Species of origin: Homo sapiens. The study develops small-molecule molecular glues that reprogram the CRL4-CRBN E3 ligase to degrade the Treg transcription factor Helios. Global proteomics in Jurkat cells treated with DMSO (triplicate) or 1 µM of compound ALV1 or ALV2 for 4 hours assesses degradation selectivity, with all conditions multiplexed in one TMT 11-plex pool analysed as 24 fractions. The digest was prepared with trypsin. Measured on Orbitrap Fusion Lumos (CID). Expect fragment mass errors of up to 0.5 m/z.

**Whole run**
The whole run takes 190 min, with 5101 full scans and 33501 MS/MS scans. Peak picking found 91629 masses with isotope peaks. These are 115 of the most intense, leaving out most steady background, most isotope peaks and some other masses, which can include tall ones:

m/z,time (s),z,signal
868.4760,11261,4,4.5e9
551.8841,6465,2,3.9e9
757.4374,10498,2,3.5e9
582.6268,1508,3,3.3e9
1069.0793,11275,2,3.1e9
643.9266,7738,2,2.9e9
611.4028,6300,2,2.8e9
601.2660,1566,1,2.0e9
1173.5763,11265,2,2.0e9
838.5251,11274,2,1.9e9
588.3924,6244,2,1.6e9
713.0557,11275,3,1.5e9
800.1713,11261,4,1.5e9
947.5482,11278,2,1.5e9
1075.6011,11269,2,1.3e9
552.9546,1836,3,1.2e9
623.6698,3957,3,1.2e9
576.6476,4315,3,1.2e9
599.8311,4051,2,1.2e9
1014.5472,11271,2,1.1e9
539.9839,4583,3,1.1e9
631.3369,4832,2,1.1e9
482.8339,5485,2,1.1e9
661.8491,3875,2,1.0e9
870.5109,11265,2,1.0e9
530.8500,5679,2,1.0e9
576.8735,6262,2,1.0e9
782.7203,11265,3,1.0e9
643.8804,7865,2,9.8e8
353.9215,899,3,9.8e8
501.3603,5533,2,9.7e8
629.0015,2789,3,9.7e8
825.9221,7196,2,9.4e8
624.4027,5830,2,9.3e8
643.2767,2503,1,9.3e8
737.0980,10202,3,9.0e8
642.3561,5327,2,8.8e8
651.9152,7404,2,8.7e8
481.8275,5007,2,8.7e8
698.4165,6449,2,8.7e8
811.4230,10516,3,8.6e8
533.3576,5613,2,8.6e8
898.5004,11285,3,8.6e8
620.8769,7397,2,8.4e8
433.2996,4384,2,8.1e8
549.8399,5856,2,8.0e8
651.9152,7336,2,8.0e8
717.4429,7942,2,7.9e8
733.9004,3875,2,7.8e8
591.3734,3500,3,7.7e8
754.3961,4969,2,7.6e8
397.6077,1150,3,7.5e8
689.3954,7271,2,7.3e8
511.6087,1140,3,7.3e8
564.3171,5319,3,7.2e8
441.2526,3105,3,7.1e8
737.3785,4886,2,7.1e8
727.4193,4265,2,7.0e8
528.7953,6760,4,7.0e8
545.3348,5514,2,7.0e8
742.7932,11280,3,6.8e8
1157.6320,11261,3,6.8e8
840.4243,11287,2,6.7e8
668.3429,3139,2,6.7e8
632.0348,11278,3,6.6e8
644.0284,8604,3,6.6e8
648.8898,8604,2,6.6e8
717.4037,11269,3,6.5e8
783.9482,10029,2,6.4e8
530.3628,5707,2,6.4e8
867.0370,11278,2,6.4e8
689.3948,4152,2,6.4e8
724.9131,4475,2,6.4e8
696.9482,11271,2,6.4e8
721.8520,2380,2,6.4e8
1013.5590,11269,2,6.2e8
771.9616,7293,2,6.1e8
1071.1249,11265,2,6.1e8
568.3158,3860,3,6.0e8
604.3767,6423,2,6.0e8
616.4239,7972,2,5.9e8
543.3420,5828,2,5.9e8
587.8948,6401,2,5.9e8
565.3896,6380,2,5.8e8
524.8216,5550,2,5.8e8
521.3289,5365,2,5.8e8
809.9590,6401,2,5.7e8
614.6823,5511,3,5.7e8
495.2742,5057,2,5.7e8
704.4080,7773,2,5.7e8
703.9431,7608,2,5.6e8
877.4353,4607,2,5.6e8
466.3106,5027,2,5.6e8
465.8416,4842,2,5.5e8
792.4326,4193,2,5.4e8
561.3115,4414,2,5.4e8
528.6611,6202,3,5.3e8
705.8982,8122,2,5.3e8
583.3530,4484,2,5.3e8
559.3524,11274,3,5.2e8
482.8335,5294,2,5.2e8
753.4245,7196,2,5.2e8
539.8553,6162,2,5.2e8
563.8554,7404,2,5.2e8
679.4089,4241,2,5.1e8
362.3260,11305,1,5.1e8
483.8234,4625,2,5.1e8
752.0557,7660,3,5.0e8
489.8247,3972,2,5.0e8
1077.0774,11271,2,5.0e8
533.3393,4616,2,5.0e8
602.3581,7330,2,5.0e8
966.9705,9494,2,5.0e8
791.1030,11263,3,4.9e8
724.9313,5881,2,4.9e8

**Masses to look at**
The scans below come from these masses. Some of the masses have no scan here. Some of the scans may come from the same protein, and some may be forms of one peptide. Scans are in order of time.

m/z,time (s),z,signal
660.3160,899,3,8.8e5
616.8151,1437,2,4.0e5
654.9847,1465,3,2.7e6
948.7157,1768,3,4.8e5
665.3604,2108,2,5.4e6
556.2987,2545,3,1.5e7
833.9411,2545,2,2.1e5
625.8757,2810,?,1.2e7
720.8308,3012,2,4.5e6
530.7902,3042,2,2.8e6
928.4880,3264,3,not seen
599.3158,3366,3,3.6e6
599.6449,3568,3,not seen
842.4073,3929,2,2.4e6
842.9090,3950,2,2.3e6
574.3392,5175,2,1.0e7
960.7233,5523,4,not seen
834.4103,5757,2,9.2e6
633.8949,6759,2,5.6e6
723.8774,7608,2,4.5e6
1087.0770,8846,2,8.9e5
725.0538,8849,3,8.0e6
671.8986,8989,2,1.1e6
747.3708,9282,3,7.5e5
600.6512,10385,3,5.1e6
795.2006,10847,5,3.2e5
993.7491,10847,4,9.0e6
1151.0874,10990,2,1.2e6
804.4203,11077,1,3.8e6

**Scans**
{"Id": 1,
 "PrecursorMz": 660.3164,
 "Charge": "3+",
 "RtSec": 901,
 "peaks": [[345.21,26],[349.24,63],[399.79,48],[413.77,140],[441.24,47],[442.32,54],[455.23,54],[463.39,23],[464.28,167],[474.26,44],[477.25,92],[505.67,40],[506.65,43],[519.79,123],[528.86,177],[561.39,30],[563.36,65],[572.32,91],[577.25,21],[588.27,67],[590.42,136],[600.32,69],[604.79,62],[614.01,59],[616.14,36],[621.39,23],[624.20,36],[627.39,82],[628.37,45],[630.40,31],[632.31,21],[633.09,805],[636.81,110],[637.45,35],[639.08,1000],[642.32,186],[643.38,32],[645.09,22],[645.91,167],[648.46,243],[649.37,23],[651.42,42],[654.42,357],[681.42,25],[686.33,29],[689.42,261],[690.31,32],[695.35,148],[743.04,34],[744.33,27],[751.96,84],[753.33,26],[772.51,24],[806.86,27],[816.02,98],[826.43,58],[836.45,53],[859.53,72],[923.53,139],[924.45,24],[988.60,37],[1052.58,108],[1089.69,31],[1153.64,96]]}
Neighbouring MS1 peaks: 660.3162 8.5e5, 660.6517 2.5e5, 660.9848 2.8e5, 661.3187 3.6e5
Fragment assignments:
| m/z | ion |
|---|---|
| 349.24 | y3 |
| 477.25 | y4 |
| 590.42 | y5 |
| 836.45 | y7 |
| 923.53 | y8 |
| 1052.58 | y9 |
| 1153.64 | y10 |
| 577.25 | y10^2 |
| 753.33 | y13^2 |
| 474.26 | b2 |
| 561.39 | b3 |
| 826.43 | b5 |
| 413.77 | b5^2 |
| 464.28 | b6^2 |
| 528.86 | b7^2 |
| 695.35 | b10^2 |
| 751.96 | b11^2 |
| 816.02 | b12^2 |
| 859.53 | b13^2 |
| 519.79 | b7-H2O^2 |
| 572.32 | b8^2 or y5-H2O |
| 636.81 | b9-H2O^2 or y11-H2O^2 |
| 645.91 | y11^2 or b9^2 |
| 689.42 | y6 or b4 |
| 654.42 | precursor-H2O^3 |
| 924.45 | y8 isotope |
Leading candidate: [+229.1629]-DESQHTESM[+15.9949]VLQSSR, secure

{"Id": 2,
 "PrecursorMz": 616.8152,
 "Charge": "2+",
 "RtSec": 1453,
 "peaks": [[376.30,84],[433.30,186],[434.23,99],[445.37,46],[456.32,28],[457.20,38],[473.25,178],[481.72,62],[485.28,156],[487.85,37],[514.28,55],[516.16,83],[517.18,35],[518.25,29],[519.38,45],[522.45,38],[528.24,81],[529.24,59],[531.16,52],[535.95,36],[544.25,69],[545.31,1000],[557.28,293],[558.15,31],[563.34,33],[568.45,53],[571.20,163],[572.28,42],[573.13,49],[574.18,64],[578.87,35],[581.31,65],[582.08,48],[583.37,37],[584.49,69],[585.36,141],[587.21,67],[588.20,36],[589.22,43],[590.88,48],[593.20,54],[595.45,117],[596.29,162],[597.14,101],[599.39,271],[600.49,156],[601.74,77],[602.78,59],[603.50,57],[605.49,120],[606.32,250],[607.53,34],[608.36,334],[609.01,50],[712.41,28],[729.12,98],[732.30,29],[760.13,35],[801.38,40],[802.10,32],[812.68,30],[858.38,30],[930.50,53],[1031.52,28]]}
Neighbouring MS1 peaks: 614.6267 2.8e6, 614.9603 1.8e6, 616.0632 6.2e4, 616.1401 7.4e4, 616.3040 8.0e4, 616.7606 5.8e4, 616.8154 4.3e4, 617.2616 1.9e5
Fragment assignments: none
Leading candidate: unassigned

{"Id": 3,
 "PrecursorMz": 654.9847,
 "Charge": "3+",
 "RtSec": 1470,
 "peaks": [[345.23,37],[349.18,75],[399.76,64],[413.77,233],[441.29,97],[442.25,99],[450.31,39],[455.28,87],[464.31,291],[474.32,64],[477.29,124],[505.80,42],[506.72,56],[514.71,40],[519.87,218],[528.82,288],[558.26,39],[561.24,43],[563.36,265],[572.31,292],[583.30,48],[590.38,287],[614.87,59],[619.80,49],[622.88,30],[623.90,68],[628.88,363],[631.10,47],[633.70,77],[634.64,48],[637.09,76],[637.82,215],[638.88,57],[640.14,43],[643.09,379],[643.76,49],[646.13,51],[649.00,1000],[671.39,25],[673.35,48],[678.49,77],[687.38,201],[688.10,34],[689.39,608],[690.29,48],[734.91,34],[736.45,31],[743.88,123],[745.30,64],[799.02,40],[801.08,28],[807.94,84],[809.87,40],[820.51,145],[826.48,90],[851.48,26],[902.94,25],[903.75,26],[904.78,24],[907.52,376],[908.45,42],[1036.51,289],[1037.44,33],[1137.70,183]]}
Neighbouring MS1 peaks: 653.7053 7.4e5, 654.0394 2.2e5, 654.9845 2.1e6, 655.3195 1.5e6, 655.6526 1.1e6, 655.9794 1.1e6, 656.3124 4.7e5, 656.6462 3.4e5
Relative to scan 1, this peptide measures about 16.00 Da lighter. Recurring here: that scan's b3, b5, b5^2, b6^2, b7^2, y3, y4 and y5. Shifted by that mass, divided by the ion's charge: scan 1's b10^2 to 687.38, b11^2 to 743.88, b12^2 to 807.94, b13^2 to 851.48, y7 to 820.51.
Fragment assignments:
| m/z | ion |
|---|---|
| 349.18 | y3 |
| 477.29 | y4 |
| 590.38 | y5 |
| 820.51 | y7 |
| 907.52 | y8 |
| 1036.51 | y9 |
| 1137.70 | y10 |
| 745.30 | y13^2 |
| 809.87 | y14^2 |
| 474.32 | b2 |
| 561.24 | b3 |
| 826.48 | b5 |
| 413.77 | b5^2 |
| 464.31 | b6^2 |
| 528.82 | b7^2 |
| 572.31 | b8^2 |
| 687.38 | b10^2 |
| 743.88 | b11^2 |
| 807.94 | b12^2 |
| 851.48 | b13^2 |
| 519.87 | b7-H2O^2 |
| 563.36 | b8-H2O^2 |
| 628.88 | b9-H2O^2 or y11-H2O^2 |
| 637.82 | y11^2 or b9^2 |
| 689.39 | y6 or b4 |
| 649.00 | precursor-H2O^3 |
| 908.45 | y8 isotope |
| 1037.44 | y9 isotope |
Leading candidate: [+229.1629]-DESQHTESMVLQSSR, secure

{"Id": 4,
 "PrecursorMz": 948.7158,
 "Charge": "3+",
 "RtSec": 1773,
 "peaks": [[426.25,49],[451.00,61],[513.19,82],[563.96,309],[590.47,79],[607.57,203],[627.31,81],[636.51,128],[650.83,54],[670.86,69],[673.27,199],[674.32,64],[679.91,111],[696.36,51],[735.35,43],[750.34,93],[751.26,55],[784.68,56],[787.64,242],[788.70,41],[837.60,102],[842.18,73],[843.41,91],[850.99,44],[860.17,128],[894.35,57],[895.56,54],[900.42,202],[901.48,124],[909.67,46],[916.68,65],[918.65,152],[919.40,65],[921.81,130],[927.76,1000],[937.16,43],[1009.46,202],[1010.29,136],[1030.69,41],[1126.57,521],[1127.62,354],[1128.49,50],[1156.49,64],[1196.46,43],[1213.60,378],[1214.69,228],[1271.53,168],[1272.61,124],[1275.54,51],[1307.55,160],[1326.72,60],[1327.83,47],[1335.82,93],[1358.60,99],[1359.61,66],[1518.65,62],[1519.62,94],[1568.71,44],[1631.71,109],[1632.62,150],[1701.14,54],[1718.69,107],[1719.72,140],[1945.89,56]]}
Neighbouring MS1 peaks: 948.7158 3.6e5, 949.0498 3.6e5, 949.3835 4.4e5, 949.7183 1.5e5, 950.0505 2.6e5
Fragment assignments:
| m/z | ion |
|---|---|
| 426.25 | y4 |
| 513.19 | y5 |
| 673.27 | y6 |
| 843.41 | y8 |
| 900.42 | y9 |
| 451.00 | y9^2 |
| 1126.57 | y11 |
| 1213.60 | y12 |
| 607.57 | y12^2 |
| 1326.72 | y13 |
| 787.64 | y15^2 |
| 918.65 | y17^2 |
| 590.47 | b3 |
| 750.34 | b4 |
| 894.35 | b6 |
| 1009.46 | b7 |
| 1156.49 | b8 |
| 1271.53 | b9 |
| 636.51 | b9^2 |
| 1358.60 | b10 |
| 679.91 | b10^2 |
| 1518.65 | b11 |
| 1631.71 | b12 |
| 1718.69 | b13 |
| 860.17 | b13^2 |
| 1335.82 | b23^2 |
| 850.99 | b13-H2O^2 |
| 563.96 | y16^3 or y11^2 |
| 674.32 | y6 isotope |
| 751.26 | b4 isotope |
| 901.48 | y9 isotope |
| 1010.29 | b7 isotope |
| 1127.62 | y11 isotope |
| 1214.69 | y12 isotope |
| 1327.83 | y13 isotope |
| 1359.61 | b10 isotope |
| 1719.72 | b13 isotope |
Leading candidate: [+229.1629]-AC[+57.0215]EC[+57.0215]SGDM[+15.9949]DSC[+57.0215]ISPEGGLC[+57.0215]SGHGR, secure

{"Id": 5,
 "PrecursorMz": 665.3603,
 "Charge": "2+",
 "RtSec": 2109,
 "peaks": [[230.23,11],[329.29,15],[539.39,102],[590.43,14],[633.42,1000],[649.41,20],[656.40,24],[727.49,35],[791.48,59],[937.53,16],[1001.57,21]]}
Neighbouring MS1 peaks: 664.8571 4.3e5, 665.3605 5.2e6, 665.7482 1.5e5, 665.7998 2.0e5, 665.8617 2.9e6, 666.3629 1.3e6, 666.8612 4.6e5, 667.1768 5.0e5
Fragment assignments:
| m/z | ion |
|---|---|
| 539.39 | y2 |
| 1001.57 | y6 |
| 329.29 | b1 |
| 791.48 | b5 |
| 656.40 | precursor-H2O^2 |
Leading candidate: [+229.1629]-VAM[+15.9949]EDYK[+229.1629], probable

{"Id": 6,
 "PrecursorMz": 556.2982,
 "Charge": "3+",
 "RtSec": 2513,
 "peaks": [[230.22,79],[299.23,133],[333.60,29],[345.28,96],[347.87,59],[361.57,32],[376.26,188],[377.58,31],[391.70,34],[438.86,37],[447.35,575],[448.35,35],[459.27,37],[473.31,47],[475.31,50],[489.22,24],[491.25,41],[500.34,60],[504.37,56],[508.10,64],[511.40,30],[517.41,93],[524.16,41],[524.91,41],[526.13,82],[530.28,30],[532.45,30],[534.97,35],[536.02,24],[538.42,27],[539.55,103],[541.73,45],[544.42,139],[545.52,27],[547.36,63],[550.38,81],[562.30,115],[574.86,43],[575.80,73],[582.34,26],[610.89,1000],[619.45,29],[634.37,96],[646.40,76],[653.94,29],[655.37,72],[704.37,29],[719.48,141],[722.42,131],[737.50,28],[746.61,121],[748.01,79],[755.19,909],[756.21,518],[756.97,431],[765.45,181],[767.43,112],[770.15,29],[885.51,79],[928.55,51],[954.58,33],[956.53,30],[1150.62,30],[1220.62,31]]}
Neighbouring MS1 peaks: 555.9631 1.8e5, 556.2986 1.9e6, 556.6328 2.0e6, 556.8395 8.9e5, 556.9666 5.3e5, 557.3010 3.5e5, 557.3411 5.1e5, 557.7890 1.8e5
Fragment assignments:
| m/z | ion |
|---|---|
| 376.26 | y1 |
| 447.35 | y2 |
| 562.30 | y3 |
| 722.42 | y4 |
| 885.51 | y5 |
| 956.53 | y6 |
| 1150.62 | y8 |
| 575.80 | y8^2 |
| 653.94 | y9^2 |
| 517.41 | b2 |
| 391.70 | b5^2 |
| 473.31 | b6^2 |
| 1220.62 | b8 |
| 610.89 | b8^2 |
| 646.40 | b9^2 |
| 704.37 | y4-H2O |
| 500.34 | b2-NH3 |
| 765.45 | b5-NH3 |
| 928.55 | b6-NH3 |
| 544.42 | b7-H2O^2 or y3-H2O |
| 550.38 | precursor-H2O^3 |
| 448.35 | y2 isotope |
Leading candidate: [+229.1629]-MRPPAYC[+57.0215]DAK[+229.1629], secure

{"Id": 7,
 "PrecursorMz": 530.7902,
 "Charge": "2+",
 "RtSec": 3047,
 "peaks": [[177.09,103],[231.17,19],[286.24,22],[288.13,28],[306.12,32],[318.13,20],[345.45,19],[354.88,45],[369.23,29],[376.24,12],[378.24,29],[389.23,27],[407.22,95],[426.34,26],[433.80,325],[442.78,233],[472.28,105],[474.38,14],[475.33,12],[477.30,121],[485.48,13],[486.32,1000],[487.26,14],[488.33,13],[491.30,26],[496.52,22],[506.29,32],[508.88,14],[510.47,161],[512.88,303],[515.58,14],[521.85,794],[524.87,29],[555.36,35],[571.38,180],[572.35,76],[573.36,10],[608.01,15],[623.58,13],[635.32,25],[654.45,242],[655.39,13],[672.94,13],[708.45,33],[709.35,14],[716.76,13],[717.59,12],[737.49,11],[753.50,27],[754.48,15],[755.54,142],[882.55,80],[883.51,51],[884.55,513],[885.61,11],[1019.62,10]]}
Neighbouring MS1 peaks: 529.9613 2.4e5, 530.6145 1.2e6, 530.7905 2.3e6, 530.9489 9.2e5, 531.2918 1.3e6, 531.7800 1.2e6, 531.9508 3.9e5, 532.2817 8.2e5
Fragment assignments:
| m/z | ion |
|---|---|
| 177.09 | y2 |
| 306.12 | y3 |
| 407.22 | y4 |
| 506.29 | y5 |
| 635.32 | y6 |
| 426.34 | b2 |
| 555.36 | b3 |
| 654.45 | b4 |
| 755.54 | b5 |
| 884.55 | b6 |
| 288.13 | y3-H2O |
| 389.23 | y4-H2O |
| 521.85 | precursor-H2O^2 |
| 655.39 | b4 isotope |
| 885.61 | b6 isotope |
Leading candidate: [+229.1629]-PVEVTESA, secure

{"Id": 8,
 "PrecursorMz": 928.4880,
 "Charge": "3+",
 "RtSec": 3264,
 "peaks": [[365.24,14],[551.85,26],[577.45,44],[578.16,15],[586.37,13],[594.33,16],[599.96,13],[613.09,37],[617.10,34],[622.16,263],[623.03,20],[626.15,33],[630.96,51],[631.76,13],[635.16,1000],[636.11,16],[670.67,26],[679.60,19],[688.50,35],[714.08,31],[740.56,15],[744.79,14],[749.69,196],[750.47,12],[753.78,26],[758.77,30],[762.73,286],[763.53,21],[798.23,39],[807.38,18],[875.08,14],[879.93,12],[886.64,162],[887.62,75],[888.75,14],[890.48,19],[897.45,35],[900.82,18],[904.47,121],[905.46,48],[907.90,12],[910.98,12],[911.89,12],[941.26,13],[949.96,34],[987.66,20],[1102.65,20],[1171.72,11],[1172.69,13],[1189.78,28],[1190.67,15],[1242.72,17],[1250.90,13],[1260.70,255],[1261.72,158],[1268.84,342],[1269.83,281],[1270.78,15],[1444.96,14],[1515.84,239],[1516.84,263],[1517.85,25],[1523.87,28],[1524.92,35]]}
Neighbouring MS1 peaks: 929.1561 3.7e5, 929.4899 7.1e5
Fragment assignments:
| m/z | ion |
|---|---|
| 688.50 | y5 |
| 886.64 | y7 |
| 1268.84 | y11 |
| 635.16 | y11^2 |
| 1523.87 | y14 |
| 762.73 | y14^2 |
| 904.47 | b7 |
| 551.85 | b9^2 |
| 1189.78 | b10 |
| 1260.70 | b11 |
| 630.96 | b11^2 |
| 1515.84 | b14 |
| 749.69 | b14-H2O^2 |
| 887.62 | y7 isotope |
| 905.46 | b7 isotope |
| 1190.67 | b10 isotope |
| 1261.72 | b11 isotope |
| 1269.83 | y11 isotope |
| 1516.84 | b14 isotope |
Leading candidate: [+229.1629]-AQTSTDAPTSAPSAPPSTPTPSAGK[+229.1629], secure

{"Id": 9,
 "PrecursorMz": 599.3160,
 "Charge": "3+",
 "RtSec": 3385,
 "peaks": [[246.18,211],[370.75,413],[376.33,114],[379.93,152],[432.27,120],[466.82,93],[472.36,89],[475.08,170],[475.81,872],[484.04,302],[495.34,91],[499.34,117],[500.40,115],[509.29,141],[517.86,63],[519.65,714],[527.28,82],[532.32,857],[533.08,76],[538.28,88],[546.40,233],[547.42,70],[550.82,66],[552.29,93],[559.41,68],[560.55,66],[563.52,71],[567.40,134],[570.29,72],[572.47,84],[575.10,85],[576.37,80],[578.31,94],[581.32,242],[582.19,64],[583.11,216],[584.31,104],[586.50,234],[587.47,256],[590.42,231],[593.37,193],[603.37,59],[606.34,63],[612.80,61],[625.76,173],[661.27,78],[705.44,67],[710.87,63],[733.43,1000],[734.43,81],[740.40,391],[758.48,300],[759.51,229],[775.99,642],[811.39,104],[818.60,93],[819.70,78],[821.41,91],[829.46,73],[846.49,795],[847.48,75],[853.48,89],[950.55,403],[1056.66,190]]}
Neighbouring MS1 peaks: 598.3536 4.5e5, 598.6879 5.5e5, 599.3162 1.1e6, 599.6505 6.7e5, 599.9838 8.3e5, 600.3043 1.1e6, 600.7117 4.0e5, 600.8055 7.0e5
Fragment assignments:
| m/z | ion |
|---|---|
| 246.18 | y2 |
| 432.27 | y4 |
| 546.40 | y5 |
| 603.37 | y6 |
| 740.40 | y7 |
| 370.75 | y7^2 |
| 853.48 | y8 |
| 950.55 | y9 |
| 475.81 | y9^2 |
| 532.32 | y10^2 |
| 499.34 | y14^3 |
| 733.43 | b5 |
| 846.49 | b6 |
| 472.36 | b7^2 |
| 1056.66 | b8 |
| 625.76 | b10^2 |
| 775.99 | b13^2 |
| 811.39 | b14^2 |
| 466.82 | y9-H2O^2 |
| 576.37 | a4 |
| 705.44 | a5 |
| 593.37 | precursor-H2O^3 |
| 547.42 | y5 isotope |
| 734.43 | b5 isotope |
| 847.48 | b6 isotope |
Leading candidate: [+229.1629]-AATMEIPIHGNGEAR, secure

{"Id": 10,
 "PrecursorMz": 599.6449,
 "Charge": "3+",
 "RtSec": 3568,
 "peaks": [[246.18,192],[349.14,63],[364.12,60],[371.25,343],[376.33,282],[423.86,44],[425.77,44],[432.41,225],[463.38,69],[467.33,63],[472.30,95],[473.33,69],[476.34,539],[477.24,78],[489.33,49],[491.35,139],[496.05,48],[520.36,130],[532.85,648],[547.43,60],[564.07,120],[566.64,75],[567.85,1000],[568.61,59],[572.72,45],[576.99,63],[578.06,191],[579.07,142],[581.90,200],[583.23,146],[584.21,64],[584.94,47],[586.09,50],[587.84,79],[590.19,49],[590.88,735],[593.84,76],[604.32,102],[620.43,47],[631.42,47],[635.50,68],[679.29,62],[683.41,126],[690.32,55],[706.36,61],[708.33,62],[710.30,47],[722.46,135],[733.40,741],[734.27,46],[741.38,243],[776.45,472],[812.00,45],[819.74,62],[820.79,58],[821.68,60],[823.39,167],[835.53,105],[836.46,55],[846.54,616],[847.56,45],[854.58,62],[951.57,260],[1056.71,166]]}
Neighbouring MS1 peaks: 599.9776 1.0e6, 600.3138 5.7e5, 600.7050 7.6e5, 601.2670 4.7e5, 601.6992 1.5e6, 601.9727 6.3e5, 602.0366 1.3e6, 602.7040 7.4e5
Against scan 9, the neutral mass is about 0.99 Da heavier. Shared peaks include scan 9's b5, b6, b7^2, b8, b13^2, y2, y4 and y7^2.
Fragment assignments:
| m/z | ion |
|---|---|
| 246.18 | y2 |
| 432.41 | y4 |
| 547.43 | y5 |
| 604.32 | y6 |
| 741.38 | y7 |
| 371.25 | y7^2 |
| 854.58 | y8 |
| 951.57 | y9 |
| 476.34 | y9^2 |
| 532.85 | y10^2 |
| 733.40 | b5 |
| 846.54 | b6 |
| 472.30 | b7^2 |
| 1056.71 | b8 |
| 683.41 | b11^2 |
| 776.45 | b13^2 |
| 812.00 | b14^2 |
| 463.38 | b7-H2O^2 |
| 734.27 | b5 isotope |
| 847.56 | b6 isotope |
Leading candidate: [+229.1629]-AATMEIPIHGN[+0.9840]GEAR, secure

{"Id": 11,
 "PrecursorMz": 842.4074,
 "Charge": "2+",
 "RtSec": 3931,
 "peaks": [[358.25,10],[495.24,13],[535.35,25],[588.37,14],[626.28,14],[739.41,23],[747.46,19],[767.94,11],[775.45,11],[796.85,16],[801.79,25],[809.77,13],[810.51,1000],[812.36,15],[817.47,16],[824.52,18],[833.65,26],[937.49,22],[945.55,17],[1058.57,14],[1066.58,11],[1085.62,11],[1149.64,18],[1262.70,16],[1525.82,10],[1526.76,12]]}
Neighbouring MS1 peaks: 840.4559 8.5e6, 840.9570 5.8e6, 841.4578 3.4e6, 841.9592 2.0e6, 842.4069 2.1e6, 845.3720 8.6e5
Fragment assignments:
| m/z | ion |
|---|---|
| 535.35 | y4 |
| 937.49 | y7 |
| 747.46 | b4 |
| 1149.64 | b7 |
| 833.65 | precursor-H2O^2 |
Leading candidate: [+229.1629]-QM[+15.9949]LEIC[+57.0215]ESC[+57.0215]IR, probable

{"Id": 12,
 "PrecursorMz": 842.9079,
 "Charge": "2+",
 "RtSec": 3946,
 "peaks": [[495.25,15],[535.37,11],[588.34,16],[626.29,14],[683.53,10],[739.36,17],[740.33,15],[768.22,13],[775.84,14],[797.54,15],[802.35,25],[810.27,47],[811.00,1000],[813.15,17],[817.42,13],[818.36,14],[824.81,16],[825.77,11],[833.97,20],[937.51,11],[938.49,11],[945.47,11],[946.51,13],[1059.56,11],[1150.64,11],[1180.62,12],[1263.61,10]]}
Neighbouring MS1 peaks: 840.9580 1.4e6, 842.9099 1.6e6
Fragment assignments: none
Leading candidate: [+229.1629]-QM[+15.9949]LEIC[+57.0215]ESC[+57.0215]IR isolated at M+1, favoured

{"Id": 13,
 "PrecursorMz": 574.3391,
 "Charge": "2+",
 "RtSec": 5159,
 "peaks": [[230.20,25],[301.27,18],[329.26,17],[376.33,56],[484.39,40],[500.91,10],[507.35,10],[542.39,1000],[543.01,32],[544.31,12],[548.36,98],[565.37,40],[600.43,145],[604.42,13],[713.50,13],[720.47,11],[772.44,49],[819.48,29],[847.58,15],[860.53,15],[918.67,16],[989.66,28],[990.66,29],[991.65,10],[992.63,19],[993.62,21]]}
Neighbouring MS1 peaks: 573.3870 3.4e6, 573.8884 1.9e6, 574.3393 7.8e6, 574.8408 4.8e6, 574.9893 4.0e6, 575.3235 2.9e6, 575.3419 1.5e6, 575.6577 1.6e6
Fragment assignments:
| m/z | ion |
|---|---|
| 548.36 | y4 |
| 819.48 | y7 |
| 329.26 | b1 |
| 600.43 | b4 |
| 713.50 | b5 |
| 860.53 | b6 |
| 301.27 | a1 |
| 565.37 | precursor-H2O^2 |
Leading candidate: [+229.1629]-VVGDLM[+15.9949]LR, secure

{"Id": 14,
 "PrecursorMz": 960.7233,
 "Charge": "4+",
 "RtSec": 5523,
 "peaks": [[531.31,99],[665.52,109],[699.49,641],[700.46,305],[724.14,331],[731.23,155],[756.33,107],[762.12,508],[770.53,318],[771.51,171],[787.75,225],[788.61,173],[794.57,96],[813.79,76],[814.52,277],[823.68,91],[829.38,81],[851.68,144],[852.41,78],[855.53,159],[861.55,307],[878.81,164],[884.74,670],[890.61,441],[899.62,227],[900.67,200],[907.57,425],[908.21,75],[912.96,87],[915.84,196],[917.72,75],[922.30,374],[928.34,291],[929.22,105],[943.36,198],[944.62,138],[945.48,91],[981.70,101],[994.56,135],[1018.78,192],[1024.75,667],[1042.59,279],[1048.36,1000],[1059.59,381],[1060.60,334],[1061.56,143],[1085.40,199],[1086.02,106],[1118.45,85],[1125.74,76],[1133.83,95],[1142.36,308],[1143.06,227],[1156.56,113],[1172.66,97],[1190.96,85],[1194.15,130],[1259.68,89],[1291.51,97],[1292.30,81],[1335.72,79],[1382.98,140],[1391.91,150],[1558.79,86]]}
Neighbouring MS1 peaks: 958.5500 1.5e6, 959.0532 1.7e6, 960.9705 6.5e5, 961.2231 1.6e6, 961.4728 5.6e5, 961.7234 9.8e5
Fragment assignments:
| m/z | ion |
|---|---|
| 699.49 | y6 |
| 770.53 | y7 |
| 899.62 | y8 |
| 1059.59 | y9 |
| 1172.66 | y10 |
| 1259.68 | y11 |
| 829.38 | b5 |
| 787.75 | b12^2 |
| 851.68 | b13^2 |
| 915.84 | b14^2 |
| 1085.40 | b17^2 |
| 724.14 | b17^3 |
| 1142.36 | b18^2 |
| 762.12 | b18^3 |
| 1291.51 | b21^2 |
| 861.55 | b21^3 |
| 1042.59 | y9-NH3 |
| 731.23 | b11^2 or y13^2 |
| 1190.96 | y21^2 or b19^2 |
| 700.46 | y6 isotope |
| 771.51 | y7 isotope |
Leading candidate: [+229.1629]-RENLSPTSSQMIQQSHDNPSNSLC[+57.0215]EAPLNISR, probable

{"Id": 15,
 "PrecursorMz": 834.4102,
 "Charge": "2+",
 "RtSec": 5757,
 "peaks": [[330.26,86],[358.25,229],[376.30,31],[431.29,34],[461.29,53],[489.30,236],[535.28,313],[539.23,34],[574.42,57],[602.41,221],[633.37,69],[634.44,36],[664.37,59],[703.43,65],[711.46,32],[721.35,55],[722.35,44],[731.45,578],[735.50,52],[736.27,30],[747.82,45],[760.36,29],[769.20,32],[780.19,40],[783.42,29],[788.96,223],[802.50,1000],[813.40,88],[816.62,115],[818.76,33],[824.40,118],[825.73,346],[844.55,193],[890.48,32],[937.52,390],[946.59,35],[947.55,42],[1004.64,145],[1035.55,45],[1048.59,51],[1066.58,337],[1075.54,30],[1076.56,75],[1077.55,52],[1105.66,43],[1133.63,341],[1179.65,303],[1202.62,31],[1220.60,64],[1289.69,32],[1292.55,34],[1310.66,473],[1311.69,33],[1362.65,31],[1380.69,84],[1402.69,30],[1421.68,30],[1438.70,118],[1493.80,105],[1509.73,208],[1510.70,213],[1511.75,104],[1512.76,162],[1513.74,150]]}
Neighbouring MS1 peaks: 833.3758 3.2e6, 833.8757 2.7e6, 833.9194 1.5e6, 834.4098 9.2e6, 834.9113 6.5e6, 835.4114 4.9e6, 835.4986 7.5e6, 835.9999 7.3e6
Relative to scan 11, this peptide measures about 15.99 Da lighter. Shared peaks include scan 11's y4 and y7. Moved by the same mass: scan 11's b4 to 731.45, b7 to 1133.63.
Fragment assignments:
| m/z | ion |
|---|---|
| 535.28 | y4 |
| 664.37 | y5 |
| 824.40 | y6 |
| 937.52 | y7 |
| 1066.58 | y8 |
| 1179.65 | y9 |
| 1310.66 | y10 |
| 358.25 | b1 |
| 489.30 | b2 |
| 602.41 | b3 |
| 731.45 | b4 |
| 844.55 | b5 |
| 1004.64 | b6 |
| 1133.63 | b7 |
| 1220.60 | b8 |
| 1380.69 | b9 |
| 1493.80 | b10 |
| 431.29 | y3-NH3 |
| 1048.59 | y8-H2O |
| 1292.55 | y10-H2O |
| 1202.62 | b8-H2O |
| 1362.65 | b9-H2O |
| 330.26 | a1 |
| 461.29 | a2 |
| 574.42 | a3 |
| 703.43 | a4 |
| 816.62 | a5 |
| 1105.66 | a7 |
| 825.73 | precursor-H2O^2 |
| 1311.69 | y10 isotope |
Leading candidate: [+229.1629]-QMLEIC[+57.0215]ESC[+57.0215]IR, secure

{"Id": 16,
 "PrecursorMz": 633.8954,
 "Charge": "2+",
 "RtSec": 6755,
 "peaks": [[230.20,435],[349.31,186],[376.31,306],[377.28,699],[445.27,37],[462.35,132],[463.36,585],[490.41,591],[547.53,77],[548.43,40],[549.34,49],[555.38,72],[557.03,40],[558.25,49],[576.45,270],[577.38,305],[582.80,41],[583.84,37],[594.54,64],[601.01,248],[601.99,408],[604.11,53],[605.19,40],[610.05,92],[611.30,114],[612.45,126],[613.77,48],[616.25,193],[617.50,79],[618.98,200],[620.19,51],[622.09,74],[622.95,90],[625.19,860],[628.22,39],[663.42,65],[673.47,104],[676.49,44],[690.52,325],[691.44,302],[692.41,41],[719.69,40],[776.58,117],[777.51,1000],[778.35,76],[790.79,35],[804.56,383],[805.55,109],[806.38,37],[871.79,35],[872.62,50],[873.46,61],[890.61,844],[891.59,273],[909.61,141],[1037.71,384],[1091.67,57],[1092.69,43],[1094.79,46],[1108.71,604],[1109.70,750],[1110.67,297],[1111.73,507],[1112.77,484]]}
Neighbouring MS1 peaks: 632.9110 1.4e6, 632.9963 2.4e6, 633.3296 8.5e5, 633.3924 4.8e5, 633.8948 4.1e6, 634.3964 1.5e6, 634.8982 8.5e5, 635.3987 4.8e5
Fragment assignments:
| m/z | ion |
|---|---|
| 376.31 | y1 |
| 463.36 | y2 |
| 576.45 | y3 |
| 690.52 | y4 |
| 777.51 | y5 |
| 890.61 | y6 |
| 377.28 | b1 |
| 490.41 | b2 |
| 577.38 | b3 |
| 804.56 | b5 |
| 891.59 | b6 |
| 445.27 | y2-H2O |
| 872.62 | y6-H2O |
| 349.31 | a1 |
| 462.35 | a2 |
| 549.34 | a3 |
| 663.42 | a4 |
| 776.58 | a5 |
| 673.47 | b4-H2O or y4-NH3 |
| 625.19 | precursor-H2O^2 |
| 778.35 | y5 isotope |
| 805.55 | b5 isotope |
Leading candidate: [+229.1629]-FLSNLSK[+229.1629], secure

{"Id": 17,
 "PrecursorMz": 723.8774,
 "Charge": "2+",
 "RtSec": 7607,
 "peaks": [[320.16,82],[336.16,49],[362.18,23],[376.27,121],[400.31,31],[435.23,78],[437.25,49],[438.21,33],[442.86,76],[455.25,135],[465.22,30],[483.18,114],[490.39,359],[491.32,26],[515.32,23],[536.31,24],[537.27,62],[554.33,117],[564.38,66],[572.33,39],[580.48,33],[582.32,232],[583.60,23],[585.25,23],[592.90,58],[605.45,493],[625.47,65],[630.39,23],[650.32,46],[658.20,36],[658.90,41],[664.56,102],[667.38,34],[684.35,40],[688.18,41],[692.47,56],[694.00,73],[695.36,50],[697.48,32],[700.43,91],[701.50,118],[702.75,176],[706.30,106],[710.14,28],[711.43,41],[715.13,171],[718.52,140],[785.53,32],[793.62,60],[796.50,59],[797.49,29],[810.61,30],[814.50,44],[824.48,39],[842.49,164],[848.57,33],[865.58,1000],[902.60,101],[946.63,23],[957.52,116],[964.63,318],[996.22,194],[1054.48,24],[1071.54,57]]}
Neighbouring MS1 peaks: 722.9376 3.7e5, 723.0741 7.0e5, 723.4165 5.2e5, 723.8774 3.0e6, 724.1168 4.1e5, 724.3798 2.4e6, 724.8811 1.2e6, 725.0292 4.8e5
Fragment assignments:
| m/z | ion |
|---|---|
| 376.27 | y1 |
| 490.39 | y2 |
| 605.45 | y3 |
| 718.52 | y4 |
| 865.58 | y5 |
| 964.63 | y6 |
| 592.90 | y8^2 |
| 320.16 | b3 |
| 483.18 | b4 |
| 582.32 | b5 |
| 842.49 | b7 |
| 957.52 | b8 |
| 1071.54 | b9 |
| 700.43 | y4-H2O |
| 701.50 | y4-NH3 |
| 848.57 | y5-NH3 |
| 946.63 | y6-H2O |
| 465.22 | b4-H2O |
| 711.43 | b6-H2O |
| 824.48 | b7-H2O |
| 1054.48 | b9-NH3 |
| 455.25 | a4 |
| 554.33 | a5 |
| 814.50 | a7 |
| 715.13 | precursor-H2O^2 |
| 491.32 | y2 isotope |
Leading candidate: FDGYVFLDNK[+229.1629], secure

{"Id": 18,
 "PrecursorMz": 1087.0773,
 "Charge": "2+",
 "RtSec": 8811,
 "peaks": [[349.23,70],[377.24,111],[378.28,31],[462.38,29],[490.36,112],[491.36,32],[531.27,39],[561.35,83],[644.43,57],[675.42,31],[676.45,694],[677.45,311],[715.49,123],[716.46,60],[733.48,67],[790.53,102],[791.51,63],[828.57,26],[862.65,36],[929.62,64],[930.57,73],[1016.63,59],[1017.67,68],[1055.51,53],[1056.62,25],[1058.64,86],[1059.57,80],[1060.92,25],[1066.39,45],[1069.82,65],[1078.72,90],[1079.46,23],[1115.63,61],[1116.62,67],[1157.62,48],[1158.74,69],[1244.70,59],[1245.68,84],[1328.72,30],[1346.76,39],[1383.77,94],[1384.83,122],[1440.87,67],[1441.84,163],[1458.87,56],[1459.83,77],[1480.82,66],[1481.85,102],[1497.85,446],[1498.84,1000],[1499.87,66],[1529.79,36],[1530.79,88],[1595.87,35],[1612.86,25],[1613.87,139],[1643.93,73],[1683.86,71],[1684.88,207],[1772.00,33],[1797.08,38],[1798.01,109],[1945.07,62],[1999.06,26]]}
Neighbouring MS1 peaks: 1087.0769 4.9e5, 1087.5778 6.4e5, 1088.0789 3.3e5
Fragment assignments:
| m/z | ion |
|---|---|
| 531.27 | y4 |
| 644.43 | y5 |
| 828.57 | y7 |
| 929.62 | y8 |
| 1058.64 | y9 |
| 1157.62 | y10 |
| 1383.77 | y12 |
| 1497.85 | y14 |
| 1612.86 | y15 |
| 1683.86 | y16 |
| 1797.08 | y17 |
| 377.24 | b1 |
| 490.36 | b2 |
| 561.35 | b3 |
| 676.45 | b4 |
| 733.48 | b5 |
| 790.53 | b6 |
| 1016.63 | b8 |
| 1115.63 | b9 |
| 1244.70 | b10 |
| 1458.87 | b12 |
| 1529.79 | b13 |
| 1999.06 | b17 |
| 1480.82 | y14-NH3 |
| 1595.87 | y15-NH3 |
| 1328.72 | b11-NH3 |
| 1441.84 | b12-NH3 |
| 349.23 | a1 |
| 462.38 | a2 |
| 715.49 | b5-H2O or y6 |
| 378.28 | b1 isotope |
| 491.36 | b2 isotope |
| 677.45 | b4 isotope |
| 791.51 | b6 isotope |
Leading candidate: [+229.1629]-FIADGGPEVETIALQNNR, secure

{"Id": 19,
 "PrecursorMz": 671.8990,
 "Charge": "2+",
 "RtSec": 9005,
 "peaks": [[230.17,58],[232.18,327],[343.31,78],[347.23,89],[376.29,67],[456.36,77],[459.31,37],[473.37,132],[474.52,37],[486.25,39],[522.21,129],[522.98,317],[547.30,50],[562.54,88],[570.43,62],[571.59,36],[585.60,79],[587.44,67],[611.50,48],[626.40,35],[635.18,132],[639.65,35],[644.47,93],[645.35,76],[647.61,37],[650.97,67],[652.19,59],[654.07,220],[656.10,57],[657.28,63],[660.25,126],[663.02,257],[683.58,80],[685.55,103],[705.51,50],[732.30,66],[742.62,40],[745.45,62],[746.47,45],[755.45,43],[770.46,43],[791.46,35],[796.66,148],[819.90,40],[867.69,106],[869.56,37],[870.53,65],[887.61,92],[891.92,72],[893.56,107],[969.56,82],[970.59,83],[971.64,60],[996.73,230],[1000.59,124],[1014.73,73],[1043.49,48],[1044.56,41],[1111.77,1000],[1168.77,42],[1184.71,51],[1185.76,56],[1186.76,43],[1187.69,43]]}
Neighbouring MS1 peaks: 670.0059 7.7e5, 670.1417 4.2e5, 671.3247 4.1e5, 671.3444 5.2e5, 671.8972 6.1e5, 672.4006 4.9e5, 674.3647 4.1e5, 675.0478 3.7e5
Fragment assignments: none
Leading candidate: no confident match

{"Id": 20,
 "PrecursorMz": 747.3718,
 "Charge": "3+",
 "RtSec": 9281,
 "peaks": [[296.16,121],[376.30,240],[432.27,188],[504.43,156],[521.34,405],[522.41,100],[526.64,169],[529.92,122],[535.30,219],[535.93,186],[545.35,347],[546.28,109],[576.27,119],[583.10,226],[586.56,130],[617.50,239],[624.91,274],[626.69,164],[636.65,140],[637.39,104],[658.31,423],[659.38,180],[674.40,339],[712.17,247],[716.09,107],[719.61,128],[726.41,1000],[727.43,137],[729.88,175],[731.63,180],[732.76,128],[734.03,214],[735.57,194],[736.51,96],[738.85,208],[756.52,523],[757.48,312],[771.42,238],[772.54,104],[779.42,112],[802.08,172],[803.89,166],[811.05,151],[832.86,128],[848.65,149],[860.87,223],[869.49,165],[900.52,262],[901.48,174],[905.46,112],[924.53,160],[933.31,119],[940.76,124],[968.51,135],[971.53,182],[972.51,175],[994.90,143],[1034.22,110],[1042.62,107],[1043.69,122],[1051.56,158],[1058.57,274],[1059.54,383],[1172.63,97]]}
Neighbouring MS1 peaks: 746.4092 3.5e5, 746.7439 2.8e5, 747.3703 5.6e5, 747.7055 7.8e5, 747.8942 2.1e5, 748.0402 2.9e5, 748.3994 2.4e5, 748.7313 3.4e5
Fragment assignments:
| m/z | ion |
|---|---|
| 521.34 | y3 |
| 658.31 | y4 |
| 771.42 | y5 |
| 900.52 | y6 |
| 971.53 | y7 |
| 1058.57 | y8 |
| 529.92 | y8^2 |
| 586.56 | y9^2 |
| 848.65 | y14^2 |
| 432.27 | b2 |
| 545.35 | b3 |
| 756.52 | b5 |
| 968.51 | b7 |
| 535.30 | b8^2 |
| 735.57 | b12^2 |
| 940.76 | b15^2 |
| 1051.56 | b8-H2O |
| 726.41 | b12-H2O^2 |
| 522.41 | y3 isotope |
| 546.28 | b3 isotope |
| 659.38 | y4 isotope |
| 757.48 | b5 isotope |
| 772.54 | y5 isotope |
| 901.48 | y6 isotope |
Leading candidate: [+229.1629]-SDLPNPDTLSAELHC[+57.0215]WR, secure

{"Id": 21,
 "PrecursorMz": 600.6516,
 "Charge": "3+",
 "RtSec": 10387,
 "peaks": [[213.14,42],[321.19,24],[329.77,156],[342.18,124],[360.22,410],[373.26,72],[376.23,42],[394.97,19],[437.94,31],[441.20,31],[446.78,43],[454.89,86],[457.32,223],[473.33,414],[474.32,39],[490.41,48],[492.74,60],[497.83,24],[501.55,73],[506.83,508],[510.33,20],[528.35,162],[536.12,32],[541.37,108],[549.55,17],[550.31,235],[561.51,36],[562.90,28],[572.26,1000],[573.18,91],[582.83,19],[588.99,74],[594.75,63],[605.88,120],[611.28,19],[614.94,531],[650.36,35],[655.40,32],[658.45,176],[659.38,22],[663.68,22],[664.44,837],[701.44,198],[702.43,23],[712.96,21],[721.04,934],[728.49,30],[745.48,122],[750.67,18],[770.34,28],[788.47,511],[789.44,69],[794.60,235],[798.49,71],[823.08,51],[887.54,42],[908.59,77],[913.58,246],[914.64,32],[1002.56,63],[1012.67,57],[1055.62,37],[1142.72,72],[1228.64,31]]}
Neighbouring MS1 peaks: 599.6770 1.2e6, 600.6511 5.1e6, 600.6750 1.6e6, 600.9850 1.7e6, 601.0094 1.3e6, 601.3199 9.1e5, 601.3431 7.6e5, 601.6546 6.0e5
Fragment assignments:
| m/z | ion |
|---|---|
| 213.14 | y2 |
| 360.22 | y3 |
| 473.33 | y4 |
| 572.26 | y5 |
| 701.44 | y6 |
| 788.47 | y7 |
| 887.54 | y8 |
| 1002.56 | y9 |
| 650.36 | y12^2 |
| 798.49 | b6 |
| 913.58 | b7 |
| 457.32 | b7^2 |
| 1012.67 | b8 |
| 506.83 | b8^2 |
| 550.31 | b9^2 |
| 664.44 | b11^2 |
| 721.04 | b12^2 |
| 794.60 | b13^2 |
| 823.08 | b14^2 |
| 342.18 | y3-H2O |
| 497.83 | b8-H2O^2 |
| 541.37 | b9-H2O^2 |
| 655.40 | b11-H2O^2 |
| 605.88 | b10-H2O^2 or y11-H2O^2 |
| 614.94 | y11^2 or b10^2 |
| 474.32 | y4 isotope |
| 573.18 | y5 isotope |
| 702.43 | y6 isotope |
| 789.44 | y7 isotope |
| 914.64 | b7 isotope |
Leading candidate: [+229.1629]-ATVAPEDVSEVIFGH, secure

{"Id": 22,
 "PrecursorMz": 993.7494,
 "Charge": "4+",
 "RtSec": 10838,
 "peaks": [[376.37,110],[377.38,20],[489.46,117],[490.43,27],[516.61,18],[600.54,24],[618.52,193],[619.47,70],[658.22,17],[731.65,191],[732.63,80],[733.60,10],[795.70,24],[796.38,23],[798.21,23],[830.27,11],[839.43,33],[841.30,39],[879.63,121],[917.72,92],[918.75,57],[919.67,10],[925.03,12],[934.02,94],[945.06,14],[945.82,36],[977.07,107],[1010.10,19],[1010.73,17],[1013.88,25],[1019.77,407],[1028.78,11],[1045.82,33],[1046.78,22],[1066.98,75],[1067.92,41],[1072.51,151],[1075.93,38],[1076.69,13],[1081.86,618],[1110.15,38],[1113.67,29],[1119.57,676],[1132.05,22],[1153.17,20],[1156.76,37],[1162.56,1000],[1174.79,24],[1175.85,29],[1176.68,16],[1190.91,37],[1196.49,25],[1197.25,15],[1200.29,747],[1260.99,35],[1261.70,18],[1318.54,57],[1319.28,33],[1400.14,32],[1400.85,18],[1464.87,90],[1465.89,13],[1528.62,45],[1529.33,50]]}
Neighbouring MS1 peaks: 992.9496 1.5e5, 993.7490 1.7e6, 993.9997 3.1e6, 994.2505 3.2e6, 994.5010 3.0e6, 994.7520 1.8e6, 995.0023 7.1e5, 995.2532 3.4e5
Fragment assignments:
| m/z | ion |
|---|---|
| 376.37 | y1 |
| 489.46 | y2 |
| 618.52 | y3 |
| 917.72 | y5 |
| 1045.82 | y6 |
| 1174.79 | y7 |
| 795.70 | b12^2 |
| 1260.99 | b20^2 |
| 600.54 | y3-H2O |
| 1156.76 | y7-H2O |
| 731.65 | y4 or b11^2 |
| 377.38 | y1 isotope |
| 490.43 | y2 isotope |
| 619.47 | y3 isotope |
| 918.75 | y5 isotope |
| 1046.78 | y6 isotope |
Leading candidate: [+229.1629]-QLPVAHRPSVFQSPDEDEEEDYEQWLEIK[+229.1629], secure

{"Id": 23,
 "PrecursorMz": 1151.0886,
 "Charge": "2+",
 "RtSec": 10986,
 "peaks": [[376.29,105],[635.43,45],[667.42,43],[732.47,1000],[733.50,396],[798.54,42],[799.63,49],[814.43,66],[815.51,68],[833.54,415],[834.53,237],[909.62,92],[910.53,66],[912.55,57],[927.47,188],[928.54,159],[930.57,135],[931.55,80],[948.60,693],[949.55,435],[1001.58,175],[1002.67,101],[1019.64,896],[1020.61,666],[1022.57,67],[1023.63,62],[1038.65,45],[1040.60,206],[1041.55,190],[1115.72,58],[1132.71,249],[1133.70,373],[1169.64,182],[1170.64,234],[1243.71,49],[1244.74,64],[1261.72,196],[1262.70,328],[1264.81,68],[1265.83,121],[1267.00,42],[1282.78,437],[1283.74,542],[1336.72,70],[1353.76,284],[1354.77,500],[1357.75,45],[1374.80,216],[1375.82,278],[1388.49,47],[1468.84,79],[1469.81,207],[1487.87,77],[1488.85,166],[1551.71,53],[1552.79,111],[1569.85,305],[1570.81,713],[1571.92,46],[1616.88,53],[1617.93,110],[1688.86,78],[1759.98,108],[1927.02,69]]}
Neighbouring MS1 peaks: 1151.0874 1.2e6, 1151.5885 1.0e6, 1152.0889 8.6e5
Fragment assignments:
| m/z | ion |
|---|---|
| 376.29 | y1 |
| 635.43 | y4 |
| 732.47 | y5 |
| 833.54 | y6 |
| 948.60 | y7 |
| 1019.64 | y8 |
| 1132.71 | y9 |
| 1261.72 | y10 |
| 1374.80 | y11 |
| 1487.87 | y12 |
| 1616.88 | y13 |
| 814.43 | b8 |
| 927.47 | b9 |
| 1040.60 | b10 |
| 1169.64 | b11 |
| 1282.78 | b12 |
| 1353.76 | b13 |
| 1468.84 | b14 |
| 1569.85 | b15 |
| 815.51 | y6-H2O |
| 930.57 | y7-H2O |
| 1001.58 | y8-H2O |
| 1115.72 | y9-NH3 |
| 1243.71 | y10-H2O |
| 1244.74 | y10-NH3 |
| 1357.75 | y11-NH3 |
| 1469.81 | y12-H2O |
| 667.42 | b7-H2O |
| 909.62 | b9-H2O |
| 1022.57 | b10-H2O |
| 1264.81 | b12-H2O |
| 1265.83 | b12-NH3 |
| 1336.72 | b13-NH3 |
| 1551.71 | b15-H2O |
| 1552.79 | b15-NH3 |
| 733.50 | y5 isotope |
| 834.53 | y6 isotope |
| 949.55 | y7 isotope |
| 1002.67 | y8-H2O isotope |
| 1020.61 | y8 isotope |
| 1267.00 | b12-NH3 isotope |
Leading candidate: EDAQVAAEILEIADTPSGDK[+229.1629], secure

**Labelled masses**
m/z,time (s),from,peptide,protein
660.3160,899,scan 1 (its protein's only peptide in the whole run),[+229.1629]-DESQHTESM[+15.9949]VLQSSR,GLE1 (rests on one peptide)
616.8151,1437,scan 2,no label,-
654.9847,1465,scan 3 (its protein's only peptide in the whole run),[+229.1629]-DESQHTESMVLQSSR,GLE1 (rests on one peptide)
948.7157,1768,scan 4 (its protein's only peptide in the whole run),[+229.1629]-AC[+57.0215]EC[+57.0215]SGDM[+15.9949]DSC[+57.0215]ISPEGGLC[+57.0215]SGHGR,ITGB7 (rests on one peptide)
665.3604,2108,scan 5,[+229.1629]-VAM[+15.9949]EDYK[+229.1629],SUGP1
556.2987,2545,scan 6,[+229.1629]-MRPPAYC[+57.0215]DAK[+229.1629],ANXA6
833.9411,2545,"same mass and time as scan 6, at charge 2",[+229.1629]-MRPPAYC[+57.0215]DAK[+229.1629],ANXA6
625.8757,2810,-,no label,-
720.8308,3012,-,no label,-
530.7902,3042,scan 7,[+229.1629]-PVEVTESA,OGT
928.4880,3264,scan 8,[+229.1629]-AQTSTDAPTSAPSAPPSTPTPSAGK[+229.1629],SUGP1
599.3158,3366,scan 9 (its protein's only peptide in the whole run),[+229.1629]-AATMEIPIHGNGEAR,ARFIP2 (rests on one peptide)
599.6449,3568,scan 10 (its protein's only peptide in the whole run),[+229.1629]-AATMEIPIHGN[+0.9840]GEAR,ARFIP2 (rests on one peptide)
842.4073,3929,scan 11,[+229.1629]-QM[+15.9949]LEIC[+57.0215]ESC[+57.0215]IR,THAP12
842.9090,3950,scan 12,[+229.1629]-QM[+15.9949]LEIC[+57.0215]ESC[+57.0215]IR isolated at M+1 (uncertain),"THAP12, if the peptide is right"
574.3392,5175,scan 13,[+229.1629]-VVGDLM[+15.9949]LR,FHIP2A
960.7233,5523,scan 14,[+229.1629]-RENLSPTSSQMIQQSHDNPSNSLC[+57.0215]EAPLNISR,MCPH1
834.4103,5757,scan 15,[+229.1629]-QMLEIC[+57.0215]ESC[+57.0215]IR,THAP12
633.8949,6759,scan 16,[+229.1629]-FLSNLSK[+229.1629],MCPH1
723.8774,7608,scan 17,FDGYVFLDNK[+229.1629],UPF3B
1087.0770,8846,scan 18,[+229.1629]-FIADGGPEVETIALQNNR,SUGP1
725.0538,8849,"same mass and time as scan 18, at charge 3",[+229.1629]-FIADGGPEVETIALQNNR,SUGP1
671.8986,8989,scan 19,no label,-
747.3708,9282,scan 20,[+229.1629]-SDLPNPDTLSAELHC[+57.0215]WR,THAP12
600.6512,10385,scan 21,[+229.1629]-ATVAPEDVSEVIFGH,ACAT2
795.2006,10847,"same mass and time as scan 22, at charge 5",[+229.1629]-QLPVAHRPSVFQSPDEDEEEDYEQWLEIK[+229.1629],SUGP1
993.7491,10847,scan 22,[+229.1629]-QLPVAHRPSVFQSPDEDEEEDYEQWLEIK[+229.1629],SUGP1
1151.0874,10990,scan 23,EDAQVAAEILEIADTPSGDK[+229.1629],ANXA6
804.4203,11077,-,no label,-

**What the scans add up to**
- Scans 5, 8, 18 and 22: 4 peptides of SURP and G-patch domain-containing protein 1 (SUGP1, Q8IWZ8). These scans cover residues 99-123, 151-179, 209-215 and 273-290 of its 645 residues.
- Scans 6 and 23: 2 peptides of Annexin A6 (ANXA6, P08133). These scans cover residues 90-99 and 521-540 of its 673 residues.
- Scans 11, 15 and 20: 2 peptides of 52 kDa repressor of the inhibitor of the protein kinase (THAP12, O43422). These scans cover residues 237-247 and 630-646 of its 761 residues. Scan 12 may belong here too.
- Scans 14 and 16: 2 peptides of Microcephalin (MCPH1, Q8NEM0). These scans cover residues 187-218 and 291-297 of its 835 residues.